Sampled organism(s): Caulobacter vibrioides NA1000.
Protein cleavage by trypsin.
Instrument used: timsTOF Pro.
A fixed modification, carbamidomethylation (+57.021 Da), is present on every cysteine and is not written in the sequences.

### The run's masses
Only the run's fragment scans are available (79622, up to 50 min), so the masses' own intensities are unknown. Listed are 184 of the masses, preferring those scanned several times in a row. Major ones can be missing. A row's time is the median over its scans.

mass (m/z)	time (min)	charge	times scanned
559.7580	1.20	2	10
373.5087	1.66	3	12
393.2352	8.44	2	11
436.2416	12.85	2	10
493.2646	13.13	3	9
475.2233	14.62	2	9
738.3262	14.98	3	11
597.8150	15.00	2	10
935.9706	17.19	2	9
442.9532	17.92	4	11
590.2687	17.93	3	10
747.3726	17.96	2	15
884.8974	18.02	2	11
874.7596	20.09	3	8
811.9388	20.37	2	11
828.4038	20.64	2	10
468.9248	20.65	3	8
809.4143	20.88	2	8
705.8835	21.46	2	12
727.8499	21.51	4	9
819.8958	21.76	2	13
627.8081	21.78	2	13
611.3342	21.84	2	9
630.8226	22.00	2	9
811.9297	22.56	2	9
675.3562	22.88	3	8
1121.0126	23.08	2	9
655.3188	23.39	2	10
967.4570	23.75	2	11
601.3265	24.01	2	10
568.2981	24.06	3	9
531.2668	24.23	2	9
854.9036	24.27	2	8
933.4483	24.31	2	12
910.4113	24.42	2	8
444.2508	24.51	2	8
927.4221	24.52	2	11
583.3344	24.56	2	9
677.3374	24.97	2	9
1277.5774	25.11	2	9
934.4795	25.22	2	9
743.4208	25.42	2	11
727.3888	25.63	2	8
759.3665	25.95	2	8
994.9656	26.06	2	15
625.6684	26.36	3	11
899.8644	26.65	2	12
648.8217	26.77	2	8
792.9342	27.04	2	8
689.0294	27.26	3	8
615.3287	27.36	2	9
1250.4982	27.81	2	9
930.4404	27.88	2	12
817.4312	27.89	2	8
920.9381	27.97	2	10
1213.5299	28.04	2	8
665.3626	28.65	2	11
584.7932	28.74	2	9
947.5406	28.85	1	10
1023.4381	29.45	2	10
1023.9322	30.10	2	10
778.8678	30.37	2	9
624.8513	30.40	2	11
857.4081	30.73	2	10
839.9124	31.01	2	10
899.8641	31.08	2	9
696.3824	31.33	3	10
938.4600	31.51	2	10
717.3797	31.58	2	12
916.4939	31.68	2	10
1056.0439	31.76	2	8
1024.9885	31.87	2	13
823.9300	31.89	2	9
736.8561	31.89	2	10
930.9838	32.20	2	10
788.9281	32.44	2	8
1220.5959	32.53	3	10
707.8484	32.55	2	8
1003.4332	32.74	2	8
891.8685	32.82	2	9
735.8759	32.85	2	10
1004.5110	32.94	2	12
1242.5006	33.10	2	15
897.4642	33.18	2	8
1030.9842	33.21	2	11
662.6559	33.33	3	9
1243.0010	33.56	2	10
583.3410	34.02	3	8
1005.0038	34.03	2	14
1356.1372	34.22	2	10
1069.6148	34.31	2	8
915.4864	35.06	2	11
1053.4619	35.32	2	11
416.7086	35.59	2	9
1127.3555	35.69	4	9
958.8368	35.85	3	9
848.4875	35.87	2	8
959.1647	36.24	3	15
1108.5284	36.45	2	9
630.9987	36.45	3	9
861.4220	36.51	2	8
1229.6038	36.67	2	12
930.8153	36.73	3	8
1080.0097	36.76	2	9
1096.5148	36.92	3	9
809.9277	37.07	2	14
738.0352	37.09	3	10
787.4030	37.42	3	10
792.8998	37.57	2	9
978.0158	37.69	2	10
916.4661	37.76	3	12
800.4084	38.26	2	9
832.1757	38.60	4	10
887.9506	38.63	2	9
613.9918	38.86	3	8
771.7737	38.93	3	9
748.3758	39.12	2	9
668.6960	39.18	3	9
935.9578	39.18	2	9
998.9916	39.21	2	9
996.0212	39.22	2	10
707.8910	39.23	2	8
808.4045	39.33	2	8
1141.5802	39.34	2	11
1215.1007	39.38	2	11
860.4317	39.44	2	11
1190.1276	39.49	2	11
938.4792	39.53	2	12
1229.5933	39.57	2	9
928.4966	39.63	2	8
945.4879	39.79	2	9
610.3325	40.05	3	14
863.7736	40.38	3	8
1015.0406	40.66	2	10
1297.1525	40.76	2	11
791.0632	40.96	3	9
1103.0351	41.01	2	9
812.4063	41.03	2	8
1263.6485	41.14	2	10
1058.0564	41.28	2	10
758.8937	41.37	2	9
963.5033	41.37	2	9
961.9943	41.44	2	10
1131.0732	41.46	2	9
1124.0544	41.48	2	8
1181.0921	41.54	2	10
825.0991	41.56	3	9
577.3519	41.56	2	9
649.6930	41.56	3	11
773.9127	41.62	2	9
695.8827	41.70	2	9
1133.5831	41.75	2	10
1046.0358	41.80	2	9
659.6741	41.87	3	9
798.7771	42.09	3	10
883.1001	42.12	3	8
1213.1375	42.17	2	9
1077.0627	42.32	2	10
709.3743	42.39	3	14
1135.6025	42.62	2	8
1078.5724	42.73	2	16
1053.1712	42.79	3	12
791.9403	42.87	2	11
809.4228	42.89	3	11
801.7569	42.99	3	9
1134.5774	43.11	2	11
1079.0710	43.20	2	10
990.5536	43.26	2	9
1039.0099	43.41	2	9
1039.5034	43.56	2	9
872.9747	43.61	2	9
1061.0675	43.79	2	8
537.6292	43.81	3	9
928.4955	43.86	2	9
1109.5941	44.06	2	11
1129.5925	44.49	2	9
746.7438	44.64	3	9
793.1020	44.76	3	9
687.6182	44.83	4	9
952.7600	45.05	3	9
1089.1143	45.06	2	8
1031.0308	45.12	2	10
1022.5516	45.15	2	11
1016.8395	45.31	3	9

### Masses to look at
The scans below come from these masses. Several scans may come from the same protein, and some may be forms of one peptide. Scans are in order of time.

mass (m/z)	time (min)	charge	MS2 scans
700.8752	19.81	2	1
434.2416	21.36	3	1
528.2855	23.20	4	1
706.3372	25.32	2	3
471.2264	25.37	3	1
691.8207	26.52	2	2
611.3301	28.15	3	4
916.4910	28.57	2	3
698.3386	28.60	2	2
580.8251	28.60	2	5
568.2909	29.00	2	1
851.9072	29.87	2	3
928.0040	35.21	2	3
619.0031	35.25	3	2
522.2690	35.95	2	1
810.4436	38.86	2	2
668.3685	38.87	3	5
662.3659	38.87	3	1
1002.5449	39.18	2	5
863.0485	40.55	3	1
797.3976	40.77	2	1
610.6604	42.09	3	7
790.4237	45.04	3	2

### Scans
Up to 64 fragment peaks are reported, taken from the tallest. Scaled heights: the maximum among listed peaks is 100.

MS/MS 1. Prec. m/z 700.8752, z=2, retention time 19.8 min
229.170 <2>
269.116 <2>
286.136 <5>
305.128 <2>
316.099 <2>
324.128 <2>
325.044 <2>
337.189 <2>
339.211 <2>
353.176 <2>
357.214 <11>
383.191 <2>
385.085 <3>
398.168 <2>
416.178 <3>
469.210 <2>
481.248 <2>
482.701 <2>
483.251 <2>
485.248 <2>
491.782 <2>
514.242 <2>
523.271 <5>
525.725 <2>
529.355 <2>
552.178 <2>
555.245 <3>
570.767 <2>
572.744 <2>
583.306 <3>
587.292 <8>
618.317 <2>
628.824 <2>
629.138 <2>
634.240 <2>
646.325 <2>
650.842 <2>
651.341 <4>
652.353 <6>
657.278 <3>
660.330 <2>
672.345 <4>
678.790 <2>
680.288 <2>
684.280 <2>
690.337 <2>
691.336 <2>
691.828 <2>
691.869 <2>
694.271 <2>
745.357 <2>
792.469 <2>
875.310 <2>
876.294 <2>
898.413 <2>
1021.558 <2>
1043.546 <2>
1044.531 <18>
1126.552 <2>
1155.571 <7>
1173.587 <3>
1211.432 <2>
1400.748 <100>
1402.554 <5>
Best hit: VKEPQ[Deamidated]KVEWEK (highly likely, 90%)
Protein: Alanine dehydrogenase (CCNA_03689, A0A0H3CC84)
Peak annotations:
  690.337 y5
  1044.531 y8
  1173.587 y9
  587.292 y9++
  651.341 y10++
  357.214 b3
  583.306 b5
  672.345 y5-H2O
  1155.571 y9-H2O
  792.469 b7-H2O
  691.869 p-H2O++

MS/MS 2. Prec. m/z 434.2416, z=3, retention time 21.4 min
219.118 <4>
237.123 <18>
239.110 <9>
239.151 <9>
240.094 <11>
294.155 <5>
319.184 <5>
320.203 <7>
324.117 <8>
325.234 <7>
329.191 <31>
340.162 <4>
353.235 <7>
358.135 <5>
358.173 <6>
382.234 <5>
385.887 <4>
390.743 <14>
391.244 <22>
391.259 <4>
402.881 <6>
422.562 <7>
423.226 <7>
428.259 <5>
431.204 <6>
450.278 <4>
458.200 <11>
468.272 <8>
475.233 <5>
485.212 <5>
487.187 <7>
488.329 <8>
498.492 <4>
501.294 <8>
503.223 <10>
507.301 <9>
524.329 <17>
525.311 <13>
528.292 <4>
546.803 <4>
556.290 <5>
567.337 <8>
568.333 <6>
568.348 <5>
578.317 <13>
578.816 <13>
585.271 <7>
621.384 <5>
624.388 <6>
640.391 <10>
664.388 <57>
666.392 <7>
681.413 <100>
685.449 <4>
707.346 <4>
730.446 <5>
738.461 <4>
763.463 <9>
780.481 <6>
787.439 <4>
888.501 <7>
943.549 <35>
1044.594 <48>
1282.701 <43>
Best hit: QQTYVPVRPGR (almost certain, 99%)
Protein: CHASE2 membrane receptor (CCNA_00635, A0A0H3C5X1)
Peak annotations:
  329.191 y3
  681.413 y6
  780.481 y7
  390.743 y7++
  943.549 y8
  1044.594 y9
  358.173 b3
  468.272 y4-NH3
  567.337 y5-NH3
  664.388 y6-NH3
  763.463 y7-NH3
  382.234 y7-NH3++
  578.317 y10-NH3++
  239.110 b2-H2O
  240.094 b2-NH3
  340.162 b3-H2O
  503.223 b4-H2O
  450.278 PVRP internal
  507.301 PVRPG internal
  578.816 y10-NH3++ isotope

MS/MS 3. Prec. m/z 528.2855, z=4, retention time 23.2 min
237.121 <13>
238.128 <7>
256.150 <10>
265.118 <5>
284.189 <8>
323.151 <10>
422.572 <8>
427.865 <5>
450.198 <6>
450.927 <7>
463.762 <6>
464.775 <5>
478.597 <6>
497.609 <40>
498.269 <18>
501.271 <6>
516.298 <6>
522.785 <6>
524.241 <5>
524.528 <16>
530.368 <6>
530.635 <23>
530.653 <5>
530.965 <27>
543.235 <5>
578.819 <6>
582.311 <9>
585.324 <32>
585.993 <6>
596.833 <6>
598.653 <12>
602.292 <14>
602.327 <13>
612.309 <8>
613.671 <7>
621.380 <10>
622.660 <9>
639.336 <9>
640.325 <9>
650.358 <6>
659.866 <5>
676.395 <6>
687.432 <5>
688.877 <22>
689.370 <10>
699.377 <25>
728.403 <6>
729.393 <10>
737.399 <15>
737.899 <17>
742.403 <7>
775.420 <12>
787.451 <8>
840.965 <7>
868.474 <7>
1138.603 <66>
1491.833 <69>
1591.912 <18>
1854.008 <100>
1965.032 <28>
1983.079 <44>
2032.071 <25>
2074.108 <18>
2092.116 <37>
Best hit: QQTYVPVRPGREPTASAPR (highly likely, 90%)
Protein: CHASE2 membrane receptor (CCNA_00635, A0A0H3C5X1)
Peak annotations:
  501.271 y5
  602.327 y6
  699.377 y7
  1138.603 y11
  497.609 y14+++
  530.635 y15+++
  1854.008 y17
  639.336 y12-NH3++
  688.877 y13-NH3++
  737.399 y14-NH3++
  868.474 y16-NH3++
  1965.032 y18-NH3
  602.292 b5-H2O
  530.965 y15+++ isotope
  737.899 y14-NH3++ isotope

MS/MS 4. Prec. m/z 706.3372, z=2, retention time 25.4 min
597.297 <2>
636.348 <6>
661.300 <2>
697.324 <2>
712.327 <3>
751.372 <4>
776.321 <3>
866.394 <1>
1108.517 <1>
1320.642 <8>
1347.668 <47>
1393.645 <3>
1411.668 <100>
Best hit: M[Oxidation]RELDDLYQGR (highly likely, 90%)
Protein: Alanine dehydrogenase (CCNA_03689, A0A0H3CC84)
Peak annotations:
  636.348 y5
  751.372 y6
  866.394 y7
  1108.517 y9
  661.300 b5
  776.321 b6
  597.297 b5-CH4SO
  712.327 b6-CH4SO
  697.324 p-H2O++

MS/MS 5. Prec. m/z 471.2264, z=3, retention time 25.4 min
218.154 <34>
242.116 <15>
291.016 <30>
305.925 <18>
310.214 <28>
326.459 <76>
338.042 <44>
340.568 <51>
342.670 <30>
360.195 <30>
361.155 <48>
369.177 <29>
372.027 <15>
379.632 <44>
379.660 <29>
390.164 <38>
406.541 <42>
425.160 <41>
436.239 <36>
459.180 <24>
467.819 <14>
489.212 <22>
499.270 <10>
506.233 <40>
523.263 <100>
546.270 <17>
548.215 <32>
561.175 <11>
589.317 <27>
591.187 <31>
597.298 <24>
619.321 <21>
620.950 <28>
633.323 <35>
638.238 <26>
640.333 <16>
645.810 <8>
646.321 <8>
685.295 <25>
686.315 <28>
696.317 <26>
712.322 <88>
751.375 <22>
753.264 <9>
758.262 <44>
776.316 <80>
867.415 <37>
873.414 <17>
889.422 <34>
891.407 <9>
Best hit: M[Oxidation]RELDDLYQGR (almost certain, 99%)
Protein: Alanine dehydrogenase (CCNA_03689, A0A0H3CC84)
Peak annotations:
  360.195 y3
  523.263 y4
  751.375 y6
  546.270 b4
  776.316 b6
  889.422 b7
  506.233 y4-NH3
  619.321 y5-NH3
  597.298 b5-CH4SO
  712.322 b6-CH4SO
  379.660 b6-H2O++

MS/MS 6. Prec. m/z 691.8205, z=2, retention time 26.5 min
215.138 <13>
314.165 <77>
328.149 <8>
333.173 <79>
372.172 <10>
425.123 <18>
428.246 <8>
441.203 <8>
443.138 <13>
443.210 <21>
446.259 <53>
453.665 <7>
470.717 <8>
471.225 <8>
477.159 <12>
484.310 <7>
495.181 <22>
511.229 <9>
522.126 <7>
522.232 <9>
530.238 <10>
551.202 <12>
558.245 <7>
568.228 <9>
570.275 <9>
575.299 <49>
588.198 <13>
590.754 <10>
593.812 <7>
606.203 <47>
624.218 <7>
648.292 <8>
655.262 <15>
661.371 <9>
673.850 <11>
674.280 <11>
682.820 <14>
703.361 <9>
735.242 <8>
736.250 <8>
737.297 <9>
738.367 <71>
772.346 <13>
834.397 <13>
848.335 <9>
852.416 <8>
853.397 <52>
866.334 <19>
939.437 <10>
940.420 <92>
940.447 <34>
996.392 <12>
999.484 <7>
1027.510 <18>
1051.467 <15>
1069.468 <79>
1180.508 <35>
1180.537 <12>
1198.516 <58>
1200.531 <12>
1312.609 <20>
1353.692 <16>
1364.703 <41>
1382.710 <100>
Best hit: none found
Several fragments fit a peptide of similar m/z: ALEESNYELEGK (2+), giving b4 443.210, y4 446.259, y6 738.367, y7 852.416, y8 939.437

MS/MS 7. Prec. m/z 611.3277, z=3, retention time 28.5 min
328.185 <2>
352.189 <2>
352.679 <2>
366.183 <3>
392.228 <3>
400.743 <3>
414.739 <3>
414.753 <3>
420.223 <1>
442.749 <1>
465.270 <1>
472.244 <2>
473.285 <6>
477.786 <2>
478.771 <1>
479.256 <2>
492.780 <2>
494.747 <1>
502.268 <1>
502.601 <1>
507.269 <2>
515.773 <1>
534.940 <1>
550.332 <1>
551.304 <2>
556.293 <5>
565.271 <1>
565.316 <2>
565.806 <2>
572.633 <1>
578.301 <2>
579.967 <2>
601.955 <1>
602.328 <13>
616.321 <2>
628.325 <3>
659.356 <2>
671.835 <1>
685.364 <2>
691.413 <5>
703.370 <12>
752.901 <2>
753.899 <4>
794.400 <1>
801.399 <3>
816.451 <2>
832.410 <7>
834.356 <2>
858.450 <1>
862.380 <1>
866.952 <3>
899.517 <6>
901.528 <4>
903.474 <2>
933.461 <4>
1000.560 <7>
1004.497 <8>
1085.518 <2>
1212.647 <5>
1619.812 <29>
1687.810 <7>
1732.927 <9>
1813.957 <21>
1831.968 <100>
Best hit: VIDHLLHATETEAVQR (almost certain, 99%)
Protein: GntR family transcriptional regulator (B7Z12_02685, A0A258DDB3)
Peak annotations:
  473.285 y4
  602.328 y5
  703.370 y6
  352.189 y6++
  832.410 y7
  933.461 y8
  1004.497 y9
  752.901 y13++
  502.268 y13+++
  1619.812 y14
  1732.927 y15
  866.952 y15++
  578.301 y15+++
  328.185 b3
  691.413 b6
  414.739 b7++
  899.517 b8
  1000.560 b9
  685.364 y6-H2O
  801.399 y14-H2O++
  858.450 y15-NH3++
  556.293 b10-H2O++
  1212.647 b11-H2O
  1831.968 p
  502.601 y13+++ isotope

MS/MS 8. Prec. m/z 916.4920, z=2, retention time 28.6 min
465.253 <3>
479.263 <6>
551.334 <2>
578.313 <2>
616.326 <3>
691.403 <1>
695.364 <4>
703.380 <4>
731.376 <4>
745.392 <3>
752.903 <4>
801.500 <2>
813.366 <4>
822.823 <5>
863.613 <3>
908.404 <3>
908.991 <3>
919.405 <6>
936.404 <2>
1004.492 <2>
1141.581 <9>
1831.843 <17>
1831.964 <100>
Same neutral mass as scan 7, at another charge and at about the same time. Recurring here: that scan's b6, y6, y9 and y13++.
Best hit: VIDHLLHATETEAVQR (highly likely, 90%)
Protein: GntR family transcriptional regulator (B7Z12_02685, A0A258DDB3)
Peak annotations:
  703.380 y6
  1004.492 y9
  1141.581 y10
  752.903 y13++
  465.253 b4
  691.403 b6

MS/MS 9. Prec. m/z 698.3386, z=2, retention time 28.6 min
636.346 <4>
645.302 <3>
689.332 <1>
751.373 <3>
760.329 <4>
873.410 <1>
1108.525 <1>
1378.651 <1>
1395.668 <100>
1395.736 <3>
Compared with scan 5, this peptide measures about 15.99 Da lighter. The peaks in common include scan 5's y6. Shifted by that mass: scan 5's b6 to 760.329, b7 to 873.410.
Best hit: MRELDDLYQGR (highly likely, 90%)
Protein: Alanine dehydrogenase (CCNA_03689, A0A0H3CC84)
Peak annotations:
  636.346 y5
  751.373 y6
  1108.525 y9
  645.302 b5
  760.329 b6
  873.410 b7
  689.332 p-H2O++
  1395.668 p

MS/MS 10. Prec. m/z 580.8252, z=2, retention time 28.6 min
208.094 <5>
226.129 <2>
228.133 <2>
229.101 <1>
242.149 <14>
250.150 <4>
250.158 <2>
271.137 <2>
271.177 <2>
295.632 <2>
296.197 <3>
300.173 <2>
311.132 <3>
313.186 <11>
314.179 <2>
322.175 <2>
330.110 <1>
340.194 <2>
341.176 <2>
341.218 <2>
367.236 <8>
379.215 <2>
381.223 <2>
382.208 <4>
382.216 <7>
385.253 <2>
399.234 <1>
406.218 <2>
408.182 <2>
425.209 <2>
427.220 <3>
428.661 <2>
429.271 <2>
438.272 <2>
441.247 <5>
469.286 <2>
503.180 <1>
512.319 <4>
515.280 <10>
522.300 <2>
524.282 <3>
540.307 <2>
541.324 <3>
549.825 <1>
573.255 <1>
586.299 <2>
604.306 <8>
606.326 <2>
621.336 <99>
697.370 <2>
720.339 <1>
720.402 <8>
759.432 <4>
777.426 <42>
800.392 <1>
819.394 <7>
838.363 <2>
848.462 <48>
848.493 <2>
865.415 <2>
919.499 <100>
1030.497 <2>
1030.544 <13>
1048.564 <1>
Best hit: LQAAGVPVSYR (almost certain, 99%)
Protein: Acetyl esterase (CCNA_00810, A0A0H3C6L6)
Peak annotations:
  425.209 y3
  524.282 y4
  621.336 y5
  720.402 y6
  777.426 y7
  848.462 y8
  919.499 y9
  242.149 b2
  313.186 b3
  441.247 b5
  604.306 y5-NH3
  515.280 y10-H2O++
  522.300 b6-H2O
  228.133 AGV internal
  296.197 VPV internal

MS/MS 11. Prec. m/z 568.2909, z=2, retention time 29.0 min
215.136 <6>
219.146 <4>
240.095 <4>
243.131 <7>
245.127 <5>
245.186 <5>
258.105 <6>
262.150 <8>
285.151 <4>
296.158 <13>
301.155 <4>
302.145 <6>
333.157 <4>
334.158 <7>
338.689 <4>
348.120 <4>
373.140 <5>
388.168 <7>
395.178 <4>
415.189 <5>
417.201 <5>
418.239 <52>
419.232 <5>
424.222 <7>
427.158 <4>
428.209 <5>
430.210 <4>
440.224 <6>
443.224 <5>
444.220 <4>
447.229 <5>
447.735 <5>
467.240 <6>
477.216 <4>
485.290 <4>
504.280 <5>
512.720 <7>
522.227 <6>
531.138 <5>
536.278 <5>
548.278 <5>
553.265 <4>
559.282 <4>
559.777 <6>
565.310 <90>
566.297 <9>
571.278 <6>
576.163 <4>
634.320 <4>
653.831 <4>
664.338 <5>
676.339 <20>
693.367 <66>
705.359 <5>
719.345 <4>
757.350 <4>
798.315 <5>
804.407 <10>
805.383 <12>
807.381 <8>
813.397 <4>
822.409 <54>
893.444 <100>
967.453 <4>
Best hit: ELAEQFGVSR (almost certain, 99%)
Protein: GntR family transcriptional regulator (B7Z12_02685, A0A258DDB3)
Peak annotations:
  262.150 y2
  418.239 y4
  565.310 y5
  693.367 y6
  822.409 y7
  893.444 y8
  447.229 y8++
  243.131 b2
  571.278 b5
  245.127 y2-NH3
  548.278 y5-NH3
  676.339 y6-NH3
  804.407 y7-H2O
  805.383 y7-NH3
  296.158 b3-H2O
  553.265 b5-H2O
  757.350 b7-H2O
  215.136 a2
  559.282 p-H2O++
  559.777 p-NH3++
  333.157 QFG internal

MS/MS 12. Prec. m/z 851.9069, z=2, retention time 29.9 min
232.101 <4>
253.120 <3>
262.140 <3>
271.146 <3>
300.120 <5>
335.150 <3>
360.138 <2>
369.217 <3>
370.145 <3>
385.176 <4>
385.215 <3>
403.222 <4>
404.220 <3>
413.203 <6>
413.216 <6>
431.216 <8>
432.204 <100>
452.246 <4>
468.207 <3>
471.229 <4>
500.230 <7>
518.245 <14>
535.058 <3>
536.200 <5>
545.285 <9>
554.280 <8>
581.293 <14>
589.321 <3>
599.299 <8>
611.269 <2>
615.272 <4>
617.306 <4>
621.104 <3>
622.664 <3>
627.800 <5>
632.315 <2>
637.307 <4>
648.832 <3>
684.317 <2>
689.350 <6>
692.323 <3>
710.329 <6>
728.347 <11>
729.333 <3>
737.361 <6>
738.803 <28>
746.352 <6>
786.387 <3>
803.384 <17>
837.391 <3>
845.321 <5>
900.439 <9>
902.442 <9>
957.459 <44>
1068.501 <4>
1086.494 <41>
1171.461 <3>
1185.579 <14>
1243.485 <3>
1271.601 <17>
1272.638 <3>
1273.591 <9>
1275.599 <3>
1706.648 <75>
Best hit: TESLSVEGPNGSIPCR (almost certain, 99%)
Protein: Acetyl esterase (CCNA_00810, A0A0H3C6L6)
Peak annotations:
  335.150 y2
  432.204 y3
  545.285 y4
  632.315 y5
  689.350 y6
  957.459 y9
  1086.494 y10
  1185.579 y11
  431.216 b4
  518.245 b5
  617.306 b6
  746.352 b7
  803.384 b8
  900.439 b9
  1271.601 b13
  1068.501 y10-H2O
  627.800 y12-H2O++
  300.120 b3-H2O
  413.203 b4-H2O
  500.230 b5-H2O
  599.299 b6-H2O
  728.347 b7-H2O
  403.222 a4
  589.321 a6

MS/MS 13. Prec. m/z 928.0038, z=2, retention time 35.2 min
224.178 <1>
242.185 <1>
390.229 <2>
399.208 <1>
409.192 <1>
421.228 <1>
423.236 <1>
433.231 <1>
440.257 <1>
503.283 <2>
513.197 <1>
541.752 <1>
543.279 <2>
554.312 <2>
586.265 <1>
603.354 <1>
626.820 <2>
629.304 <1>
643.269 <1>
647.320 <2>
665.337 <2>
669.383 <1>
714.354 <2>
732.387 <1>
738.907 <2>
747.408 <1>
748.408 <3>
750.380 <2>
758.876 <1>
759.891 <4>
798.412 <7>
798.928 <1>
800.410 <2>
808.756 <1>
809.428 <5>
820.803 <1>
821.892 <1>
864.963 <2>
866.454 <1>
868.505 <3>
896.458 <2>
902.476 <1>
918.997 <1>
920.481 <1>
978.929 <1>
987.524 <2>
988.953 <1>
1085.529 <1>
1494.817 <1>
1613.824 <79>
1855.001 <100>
Best hit: KLPPMTSLSPAEAVAGSAK (highly likely, 90%)
Protein: Acetyl esterase (CCNA_00810, A0A0H3C6L6)
Peak annotations:
  603.354 y7
  732.387 y8
  987.524 y11
  758.876 y16++
  1613.824 y17
  242.185 b2
  868.505 b8
  747.408 b15++
  750.380 y16-NH3++
  798.412 y17-H2O++
  224.178 b2-H2O
  918.997 p-H2O++
  1855.001 p

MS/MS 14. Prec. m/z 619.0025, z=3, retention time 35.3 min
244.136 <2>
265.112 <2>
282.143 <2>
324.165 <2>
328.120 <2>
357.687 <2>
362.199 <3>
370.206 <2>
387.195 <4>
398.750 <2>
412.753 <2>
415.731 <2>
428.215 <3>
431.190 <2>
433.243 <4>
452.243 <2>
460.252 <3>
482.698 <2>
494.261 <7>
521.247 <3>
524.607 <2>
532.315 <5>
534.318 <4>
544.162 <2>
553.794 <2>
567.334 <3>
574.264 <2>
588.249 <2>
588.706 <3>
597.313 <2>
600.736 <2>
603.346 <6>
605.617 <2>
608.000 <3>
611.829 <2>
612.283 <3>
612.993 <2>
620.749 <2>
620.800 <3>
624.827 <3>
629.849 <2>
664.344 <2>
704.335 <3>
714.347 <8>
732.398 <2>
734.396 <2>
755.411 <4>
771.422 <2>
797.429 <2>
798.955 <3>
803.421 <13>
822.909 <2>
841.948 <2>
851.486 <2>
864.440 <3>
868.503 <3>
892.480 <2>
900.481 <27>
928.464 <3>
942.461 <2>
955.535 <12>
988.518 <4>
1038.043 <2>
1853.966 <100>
Same neutral mass as scan 13, in a different charge state and at about the same time. Shared peaks include scan 13's b8, y7 and y8.
Best hit: KLPPMTSLSPAEAVAGSAK (almost certain, 99%)
Protein: Acetyl esterase (CCNA_00810, A0A0H3C6L6)
Peak annotations:
  362.199 y4
  433.243 y5
  532.315 y6
  603.346 y7
  732.398 y8
  803.421 y9
  900.481 y10
  494.261 y11++
  567.334 b5
  755.411 b7
  868.503 b8
  955.535 b9
  357.687 y8-H2O++
  851.486 b8-NH3
  553.794 b11-NH3++
  612.993 p-H2O+++

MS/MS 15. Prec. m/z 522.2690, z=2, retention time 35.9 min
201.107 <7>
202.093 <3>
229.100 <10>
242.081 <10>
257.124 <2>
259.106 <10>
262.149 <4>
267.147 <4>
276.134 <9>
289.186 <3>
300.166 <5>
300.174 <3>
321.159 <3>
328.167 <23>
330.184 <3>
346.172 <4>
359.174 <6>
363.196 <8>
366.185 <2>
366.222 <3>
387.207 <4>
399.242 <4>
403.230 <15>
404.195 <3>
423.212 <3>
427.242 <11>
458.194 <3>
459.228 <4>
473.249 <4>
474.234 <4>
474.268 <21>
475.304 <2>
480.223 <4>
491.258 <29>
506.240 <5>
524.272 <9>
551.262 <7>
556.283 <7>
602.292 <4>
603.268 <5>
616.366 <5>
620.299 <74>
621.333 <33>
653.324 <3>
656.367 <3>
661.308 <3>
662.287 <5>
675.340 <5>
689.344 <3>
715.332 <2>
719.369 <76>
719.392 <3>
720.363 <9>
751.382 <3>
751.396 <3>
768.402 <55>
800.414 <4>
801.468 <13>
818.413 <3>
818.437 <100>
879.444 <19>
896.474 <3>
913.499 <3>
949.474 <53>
Best hit: FQFFANAAK (almost certain, 99%)
Protein: Acetyl esterase (CCNA_00810, A0A0H3C6L6)
Peak annotations:
  289.186 y3
  403.230 y4
  474.268 y5
  621.333 y6
  768.402 y7
  896.474 y8
  276.134 b2
  751.382 y7-NH3
  879.444 y8-NH3
  259.106 b2-NH3
  257.124 ANA internal
  404.195 FANA internal
  480.223 FFAN internal

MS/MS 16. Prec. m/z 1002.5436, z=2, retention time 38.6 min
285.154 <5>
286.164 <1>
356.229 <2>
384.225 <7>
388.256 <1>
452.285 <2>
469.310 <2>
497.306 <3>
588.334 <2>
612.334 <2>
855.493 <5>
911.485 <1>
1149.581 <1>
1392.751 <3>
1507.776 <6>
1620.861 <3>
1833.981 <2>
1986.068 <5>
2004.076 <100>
Best hit: GLNVLN[Deamidated]GELTHPAVAEALGK (highly likely, 90%)
Protein: Alanine dehydrogenase (CCNA_03689, A0A0H3CC84)
Peak annotations:
  388.256 y4
  588.334 y6
  855.493 y9
  1392.751 y14
  1507.776 y15
  1620.861 y16
  1833.981 y18
  285.154 b3
  384.225 b4
  497.306 b5
  612.334 b6
  911.485 b9
  1149.581 b11
  356.229 a4
  2004.076 p

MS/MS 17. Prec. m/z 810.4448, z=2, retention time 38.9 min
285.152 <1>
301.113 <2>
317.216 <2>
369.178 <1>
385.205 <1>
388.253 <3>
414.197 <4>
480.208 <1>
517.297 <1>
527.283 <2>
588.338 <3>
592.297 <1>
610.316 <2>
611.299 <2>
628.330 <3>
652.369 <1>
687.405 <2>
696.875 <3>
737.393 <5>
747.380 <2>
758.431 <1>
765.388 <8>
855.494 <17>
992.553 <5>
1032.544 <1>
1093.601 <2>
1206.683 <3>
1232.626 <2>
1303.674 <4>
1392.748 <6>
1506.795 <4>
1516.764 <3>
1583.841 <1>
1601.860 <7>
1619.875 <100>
Against scan 16, the neutral mass is about 384.20 Da lighter. Recurring here: that scan's y4, y6, y9 and y14. Moved by the same mass: scan 16's b9 to 527.283 (b5 here), b11 to 765.388 (b7 here).
Best hit: LNGELTHPAVAEALGK (almost certain, 99%)
Protein: Alanine dehydrogenase (CCNA_03689, A0A0H3CC84)
Peak annotations:
  317.216 y3
  388.253 y4
  517.297 y5
  588.338 y6
  687.405 y7
  758.431 y8
  855.494 y9
  992.553 y10
  1093.601 y11
  1206.683 y12
  1392.748 y14
  696.875 y14++
  1506.795 y15
  285.152 b3
  414.197 b4
  527.283 b5
  628.330 b6
  765.388 b7
  1032.544 b10
  1232.626 b12
  1303.674 b13
  737.393 b15++
  610.316 b6-H2O
  611.299 b6-NH3
  747.380 b7-H2O
  1619.875 p
  301.113 NGE internal
  385.205 AEAL internal

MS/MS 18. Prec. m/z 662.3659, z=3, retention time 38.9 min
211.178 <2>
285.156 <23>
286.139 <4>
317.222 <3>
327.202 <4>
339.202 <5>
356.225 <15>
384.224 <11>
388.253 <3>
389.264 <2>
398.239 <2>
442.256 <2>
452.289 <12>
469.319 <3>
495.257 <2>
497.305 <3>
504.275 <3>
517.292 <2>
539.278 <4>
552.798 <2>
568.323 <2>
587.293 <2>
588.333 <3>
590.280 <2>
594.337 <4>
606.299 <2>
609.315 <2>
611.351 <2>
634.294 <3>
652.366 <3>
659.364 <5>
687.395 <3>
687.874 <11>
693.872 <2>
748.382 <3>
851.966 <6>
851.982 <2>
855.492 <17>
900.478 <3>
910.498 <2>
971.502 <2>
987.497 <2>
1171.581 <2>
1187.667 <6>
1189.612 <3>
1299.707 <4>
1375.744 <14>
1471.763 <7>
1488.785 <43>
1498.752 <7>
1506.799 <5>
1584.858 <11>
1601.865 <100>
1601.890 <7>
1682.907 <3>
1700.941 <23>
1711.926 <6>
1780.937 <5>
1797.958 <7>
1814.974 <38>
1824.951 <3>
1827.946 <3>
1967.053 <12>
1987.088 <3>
Relative to scan 16, this peptide measures about 19.00 Da lighter. The peaks in common include that scan's b3, b4, b5, y4, y6 and y9. Shifted by that mass: that scan's y15 to 1488.785, y16 to 1601.865, y18 to 1814.974.
Best hit: GLNVLNGELT[Dehydrated]HPAVAEALGK (highly likely, 85%)
Protein: Alanine dehydrogenase (CCNA_03689, A0A0H3CC84)
Peak annotations:
  317.222 y3
  388.253 y4
  517.292 y5
  588.333 y6
  687.395 y7
  855.492 y9
  659.364 y13++
  687.874 y14++
  1488.785 y15
  1601.865 y16
  1700.941 y17
  1814.974 y18
  285.156 b3
  384.224 b4
  497.305 b5
  611.351 b6
  910.498 b9
  1299.707 y13-H2O
  1471.763 y15-NH3
  1584.858 y16-NH3
  1682.907 y17-H2O
  1797.958 y18-NH3
  327.202 LNV internal
  339.202 PAVA internal
  539.278 PAVAEA internal

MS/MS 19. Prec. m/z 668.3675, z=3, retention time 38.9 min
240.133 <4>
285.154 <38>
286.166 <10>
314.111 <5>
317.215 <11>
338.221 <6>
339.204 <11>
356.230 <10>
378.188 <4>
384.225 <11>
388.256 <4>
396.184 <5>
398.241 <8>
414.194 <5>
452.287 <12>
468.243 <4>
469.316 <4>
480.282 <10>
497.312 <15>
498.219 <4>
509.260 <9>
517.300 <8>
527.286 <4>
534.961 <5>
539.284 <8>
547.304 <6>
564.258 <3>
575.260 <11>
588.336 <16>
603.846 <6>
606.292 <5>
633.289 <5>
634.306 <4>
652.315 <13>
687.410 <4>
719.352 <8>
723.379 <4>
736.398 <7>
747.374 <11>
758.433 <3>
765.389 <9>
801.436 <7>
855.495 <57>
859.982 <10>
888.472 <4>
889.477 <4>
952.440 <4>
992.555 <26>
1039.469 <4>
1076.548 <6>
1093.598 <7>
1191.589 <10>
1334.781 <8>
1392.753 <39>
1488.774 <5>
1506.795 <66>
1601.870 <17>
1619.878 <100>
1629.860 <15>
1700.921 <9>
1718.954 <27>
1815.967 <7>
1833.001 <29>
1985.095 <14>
Relative to scan 16, the neutral mass is about 0.99 Da lighter. The peaks in common include that scan's b3, b4, b5, y4, y6, y9 and y14. Moved by the same mass: scan 16's y15 to 1506.795, y16 to 1619.878, y18 to 1833.001.
Best hit: GLNVLNGELTHPAVAEALGK (almost certain, 99%)
Protein: Alanine dehydrogenase (CCNA_03689, A0A0H3CC84)
Peak annotations:
  317.215 y3
  388.256 y4
  517.300 y5
  588.336 y6
  687.410 y7
  758.433 y8
  855.495 y9
  992.555 y10
  1093.598 y11
  547.304 y11++
  603.846 y12++
  1392.753 y14
  1506.795 y15
  1619.878 y16
  1718.954 y17
  859.982 y17++
  1833.001 y18
  285.154 b3
  384.225 b4
  497.312 b5
  1488.774 y15-H2O
  1601.870 y16-H2O
  801.436 y16-H2O++
  1700.921 y17-H2O
  1815.967 y18-NH3
  480.282 b5-NH3
  356.230 a4
  469.316 a5
  339.204 PAVA internal
  468.243 PAVAE internal
  539.284 PAVAEA internal

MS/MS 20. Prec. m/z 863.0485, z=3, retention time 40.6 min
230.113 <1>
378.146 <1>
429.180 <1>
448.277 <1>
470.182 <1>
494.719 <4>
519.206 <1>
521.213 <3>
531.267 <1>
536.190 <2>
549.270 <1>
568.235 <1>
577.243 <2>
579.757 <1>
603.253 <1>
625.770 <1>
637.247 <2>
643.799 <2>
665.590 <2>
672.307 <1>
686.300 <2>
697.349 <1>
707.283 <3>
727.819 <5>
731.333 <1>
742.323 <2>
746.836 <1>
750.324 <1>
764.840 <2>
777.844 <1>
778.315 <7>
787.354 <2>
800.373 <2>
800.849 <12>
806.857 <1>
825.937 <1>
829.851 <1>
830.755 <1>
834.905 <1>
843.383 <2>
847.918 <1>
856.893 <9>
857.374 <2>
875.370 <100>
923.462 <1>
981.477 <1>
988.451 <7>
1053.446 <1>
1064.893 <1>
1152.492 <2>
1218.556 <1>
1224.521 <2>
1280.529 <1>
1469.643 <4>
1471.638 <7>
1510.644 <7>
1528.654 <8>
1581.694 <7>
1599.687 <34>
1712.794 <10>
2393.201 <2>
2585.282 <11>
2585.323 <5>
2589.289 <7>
Best hit: CYDSLAHGFTAFTGAIPAADDACR (highly likely, 90%)
Protein: Acetyl esterase (CCNA_00810, A0A0H3C6L6)
Peak annotations:
  521.213 y4
  707.283 y6
  778.315 y7
  875.370 y8
  988.451 y9
  1152.492 b10
  1471.638 b13
  1528.654 b14
  764.840 b14++
  1599.687 b15
  1712.794 b16
  856.893 b16++
  429.180 y8-H2O++
  603.253 b11-H2O++
  1510.644 b14-H2O
  1581.694 b15-H2O
  857.374 p-NH3+++
  230.113 TGA internal

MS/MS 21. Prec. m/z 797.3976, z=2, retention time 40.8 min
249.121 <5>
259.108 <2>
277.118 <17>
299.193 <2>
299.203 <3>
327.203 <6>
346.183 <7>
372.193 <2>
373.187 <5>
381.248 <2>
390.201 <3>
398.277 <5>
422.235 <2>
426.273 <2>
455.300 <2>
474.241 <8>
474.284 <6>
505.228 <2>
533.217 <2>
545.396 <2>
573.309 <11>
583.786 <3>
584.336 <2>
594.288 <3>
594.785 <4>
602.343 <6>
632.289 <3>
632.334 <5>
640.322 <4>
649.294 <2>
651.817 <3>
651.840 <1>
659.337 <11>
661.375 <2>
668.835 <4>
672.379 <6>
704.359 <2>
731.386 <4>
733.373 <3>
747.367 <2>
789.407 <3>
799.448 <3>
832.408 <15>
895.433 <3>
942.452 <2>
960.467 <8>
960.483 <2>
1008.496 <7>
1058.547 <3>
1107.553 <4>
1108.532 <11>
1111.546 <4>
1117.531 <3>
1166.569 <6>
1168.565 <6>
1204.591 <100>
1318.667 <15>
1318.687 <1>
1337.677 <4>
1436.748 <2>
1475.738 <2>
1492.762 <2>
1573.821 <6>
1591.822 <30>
Best hit: EFLPFQCVVQNGR (almost certain, 99%)
Protein: CHASE2 membrane receptor (CCNA_00635, A0A0H3C5X1)
Peak annotations:
  346.183 y3
  474.241 y4
  573.309 y5
  672.379 y6
  832.408 y7
  960.467 y8
  1204.591 y10
  659.337 y11++
  277.118 b2
  390.201 b3
  594.288 y10-NH3++
  259.108 b2-H2O
  372.193 b3-H2O
  249.121 a2
  327.203 VVQ internal
  373.187 PFQ internal
  533.217 PFQC internal
  632.289 PFQCV internal
  594.785 y10-NH3++ isotope
Further peaks fit a co-eluting peptide: VGVGLGTNYEQWLR (2+), giving b5 426.273, y3 474.284, b7 584.336, y4 602.343, y5 731.386, y13 1492.762

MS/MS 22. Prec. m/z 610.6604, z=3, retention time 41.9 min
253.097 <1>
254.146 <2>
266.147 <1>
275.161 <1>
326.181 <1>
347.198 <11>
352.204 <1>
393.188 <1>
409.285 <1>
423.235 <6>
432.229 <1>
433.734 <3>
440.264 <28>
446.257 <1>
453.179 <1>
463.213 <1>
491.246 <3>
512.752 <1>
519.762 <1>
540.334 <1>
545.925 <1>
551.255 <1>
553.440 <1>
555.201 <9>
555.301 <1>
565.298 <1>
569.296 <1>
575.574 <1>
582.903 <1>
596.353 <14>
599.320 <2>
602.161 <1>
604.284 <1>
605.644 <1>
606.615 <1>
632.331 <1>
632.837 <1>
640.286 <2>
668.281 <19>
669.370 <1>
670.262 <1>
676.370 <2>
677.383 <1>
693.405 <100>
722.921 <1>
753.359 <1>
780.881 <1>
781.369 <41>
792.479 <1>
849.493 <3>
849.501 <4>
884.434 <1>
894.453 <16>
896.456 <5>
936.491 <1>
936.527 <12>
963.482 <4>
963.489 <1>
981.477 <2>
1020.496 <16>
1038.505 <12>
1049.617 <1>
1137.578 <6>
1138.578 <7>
Best hit: HN[Deamidated]GGMGLLLSGVPGVPPAR (highly likely, 95%)
Protein: Alanine dehydrogenase (CCNA_03689, A0A0H3CC84)
Peak annotations:
  440.264 y4
  596.353 y6
  693.405 y7
  792.479 y8
  849.493 y9
  936.527 y10
  1049.617 y11
  253.097 b2
  555.201 b6
  668.281 b7
  781.369 b8
  894.453 b9
  981.477 b10
  491.246 b10++
  1038.505 b11
  519.762 b11++
  1137.578 b12
  569.296 b12++
  326.181 y3-NH3
  423.235 y4-NH3
  676.370 y7-NH3
  963.482 b10-H2O
  1020.496 b11-H2O
  640.286 a7
  1138.578 b12 isotope

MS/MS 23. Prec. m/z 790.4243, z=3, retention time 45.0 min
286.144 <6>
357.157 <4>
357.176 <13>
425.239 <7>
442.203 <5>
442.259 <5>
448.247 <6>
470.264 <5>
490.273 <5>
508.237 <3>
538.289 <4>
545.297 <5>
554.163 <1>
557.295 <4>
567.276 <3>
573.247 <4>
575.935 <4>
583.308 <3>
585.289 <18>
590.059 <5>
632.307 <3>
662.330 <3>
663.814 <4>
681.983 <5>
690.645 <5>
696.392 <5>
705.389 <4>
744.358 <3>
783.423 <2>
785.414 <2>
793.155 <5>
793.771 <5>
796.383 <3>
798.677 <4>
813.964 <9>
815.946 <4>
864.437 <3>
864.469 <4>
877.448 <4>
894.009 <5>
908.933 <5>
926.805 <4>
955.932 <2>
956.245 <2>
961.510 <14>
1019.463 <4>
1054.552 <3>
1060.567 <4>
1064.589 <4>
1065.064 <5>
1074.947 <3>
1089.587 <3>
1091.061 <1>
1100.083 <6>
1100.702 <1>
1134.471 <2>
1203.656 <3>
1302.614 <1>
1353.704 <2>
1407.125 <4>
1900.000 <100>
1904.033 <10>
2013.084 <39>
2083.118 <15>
Best hit: GLDAIDGTPVLDIKPVMSGFAPR (almost certain, 99%)
Protein: TsaA-like domain-containing protein (CCNA_00119, A0A0H3C592)
Peak annotations:
  490.273 y4
  864.437 y8
  961.510 y9
  1089.587 y10
  545.297 y10++
  813.964 y15++
  864.469 y16++
  1900.000 y18
  2013.084 y19
  1100.083 y21++
  286.144 b3
  357.176 b4
  470.264 b5
  585.289 b6
  1091.061 y21-H2O++
  567.276 b6-H2O
  557.295 a6
  425.239 PVLD internal

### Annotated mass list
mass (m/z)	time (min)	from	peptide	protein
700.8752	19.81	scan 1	VKEPQ[Deamidated]KVEWEK	Alanine dehydrogenase (A0A0H3CC84)
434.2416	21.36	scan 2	QQTYVPVRPGR	CHASE2 membrane receptor (A0A0H3C5X1)
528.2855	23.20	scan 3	QQTYVPVRPGREPTASAPR	CHASE2 membrane receptor (A0A0H3C5X1)
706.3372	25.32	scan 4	M[Oxidation]RELDDLYQGR	Alanine dehydrogenase (A0A0H3CC84)
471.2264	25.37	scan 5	M[Oxidation]RELDDLYQGR	Alanine dehydrogenase (A0A0H3CC84)
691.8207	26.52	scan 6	unknown	-
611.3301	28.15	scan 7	VIDHLLHATETEAVQR	GntR family transcriptional regulator (A0A258DDB3)
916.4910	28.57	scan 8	VIDHLLHATETEAVQR	GntR family transcriptional regulator (A0A258DDB3)
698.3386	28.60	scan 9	MRELDDLYQGR	Alanine dehydrogenase (A0A0H3CC84)
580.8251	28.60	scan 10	LQAAGVPVSYR	Acetyl esterase (A0A0H3C6L6)
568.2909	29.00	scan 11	ELAEQFGVSR	GntR family transcriptional regulator (A0A258DDB3)
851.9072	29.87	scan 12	TESLSVEGPNGSIPCR	Acetyl esterase (A0A0H3C6L6)
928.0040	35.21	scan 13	KLPPMTSLSPAEAVAGSAK	Acetyl esterase (A0A0H3C6L6)
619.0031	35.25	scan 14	KLPPMTSLSPAEAVAGSAK	Acetyl esterase (A0A0H3C6L6)
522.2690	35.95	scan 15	FQFFANAAK	Acetyl esterase (A0A0H3C6L6)
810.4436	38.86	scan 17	LNGELTHPAVAEALGK	Alanine dehydrogenase (A0A0H3CC84)
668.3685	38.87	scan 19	GLNVLNGELTHPAVAEALGK	Alanine dehydrogenase (A0A0H3CC84)
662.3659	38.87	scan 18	GLNVLNGELT[Dehydrated]HPAVAEALGK	Alanine dehydrogenase (A0A0H3CC84)
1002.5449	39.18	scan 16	GLNVLN[Deamidated]GELTHPAVAEALGK	Alanine dehydrogenase (A0A0H3CC84)
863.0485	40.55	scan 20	CYDSLAHGFTAFTGAIPAADDACR	Acetyl esterase (A0A0H3C6L6)
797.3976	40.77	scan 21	EFLPFQCVVQNGR	CHASE2 membrane receptor (A0A0H3C5X1)
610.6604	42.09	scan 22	HN[Deamidated]GGMGLLLSGVPGVPPAR	Alanine dehydrogenase (A0A0H3CC84)
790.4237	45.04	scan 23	GLDAIDGTPVLDIKPVMSGFAPR	TsaA-like domain-containing protein (A0A0H3C592)

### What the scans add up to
- Scans 1, 4, 5, 9, 16, 17, 18, 19 and 22: 5 peptides of Alanine dehydrogenase (CCNA_03689, A0A0H3CC84). These scans cover residues 74-84, 152-170, 204-214 and 341-360 of its 370 residues.
- Scans 2, 3 and 21: 3 peptides of CHASE2 membrane receptor (CCNA_00635, A0A0H3C5X1). These scans cover residues 88-106 and 217-229 of its 491 residues.
- Scans 7, 8 and 11: 2 peptides of GntR family transcriptional regulator (B7Z12_02685, A0A258DDB3). These scans cover residues 35-44 and 216-231 of its 249 residues.
- Scans 10, 12, 13, 14, 15 and 20: 5 peptides of Acetyl esterase (CCNA_00810, A0A0H3C6L6). These scans cover residues 74-101, 116-131 and 331-365 of its 380 residues.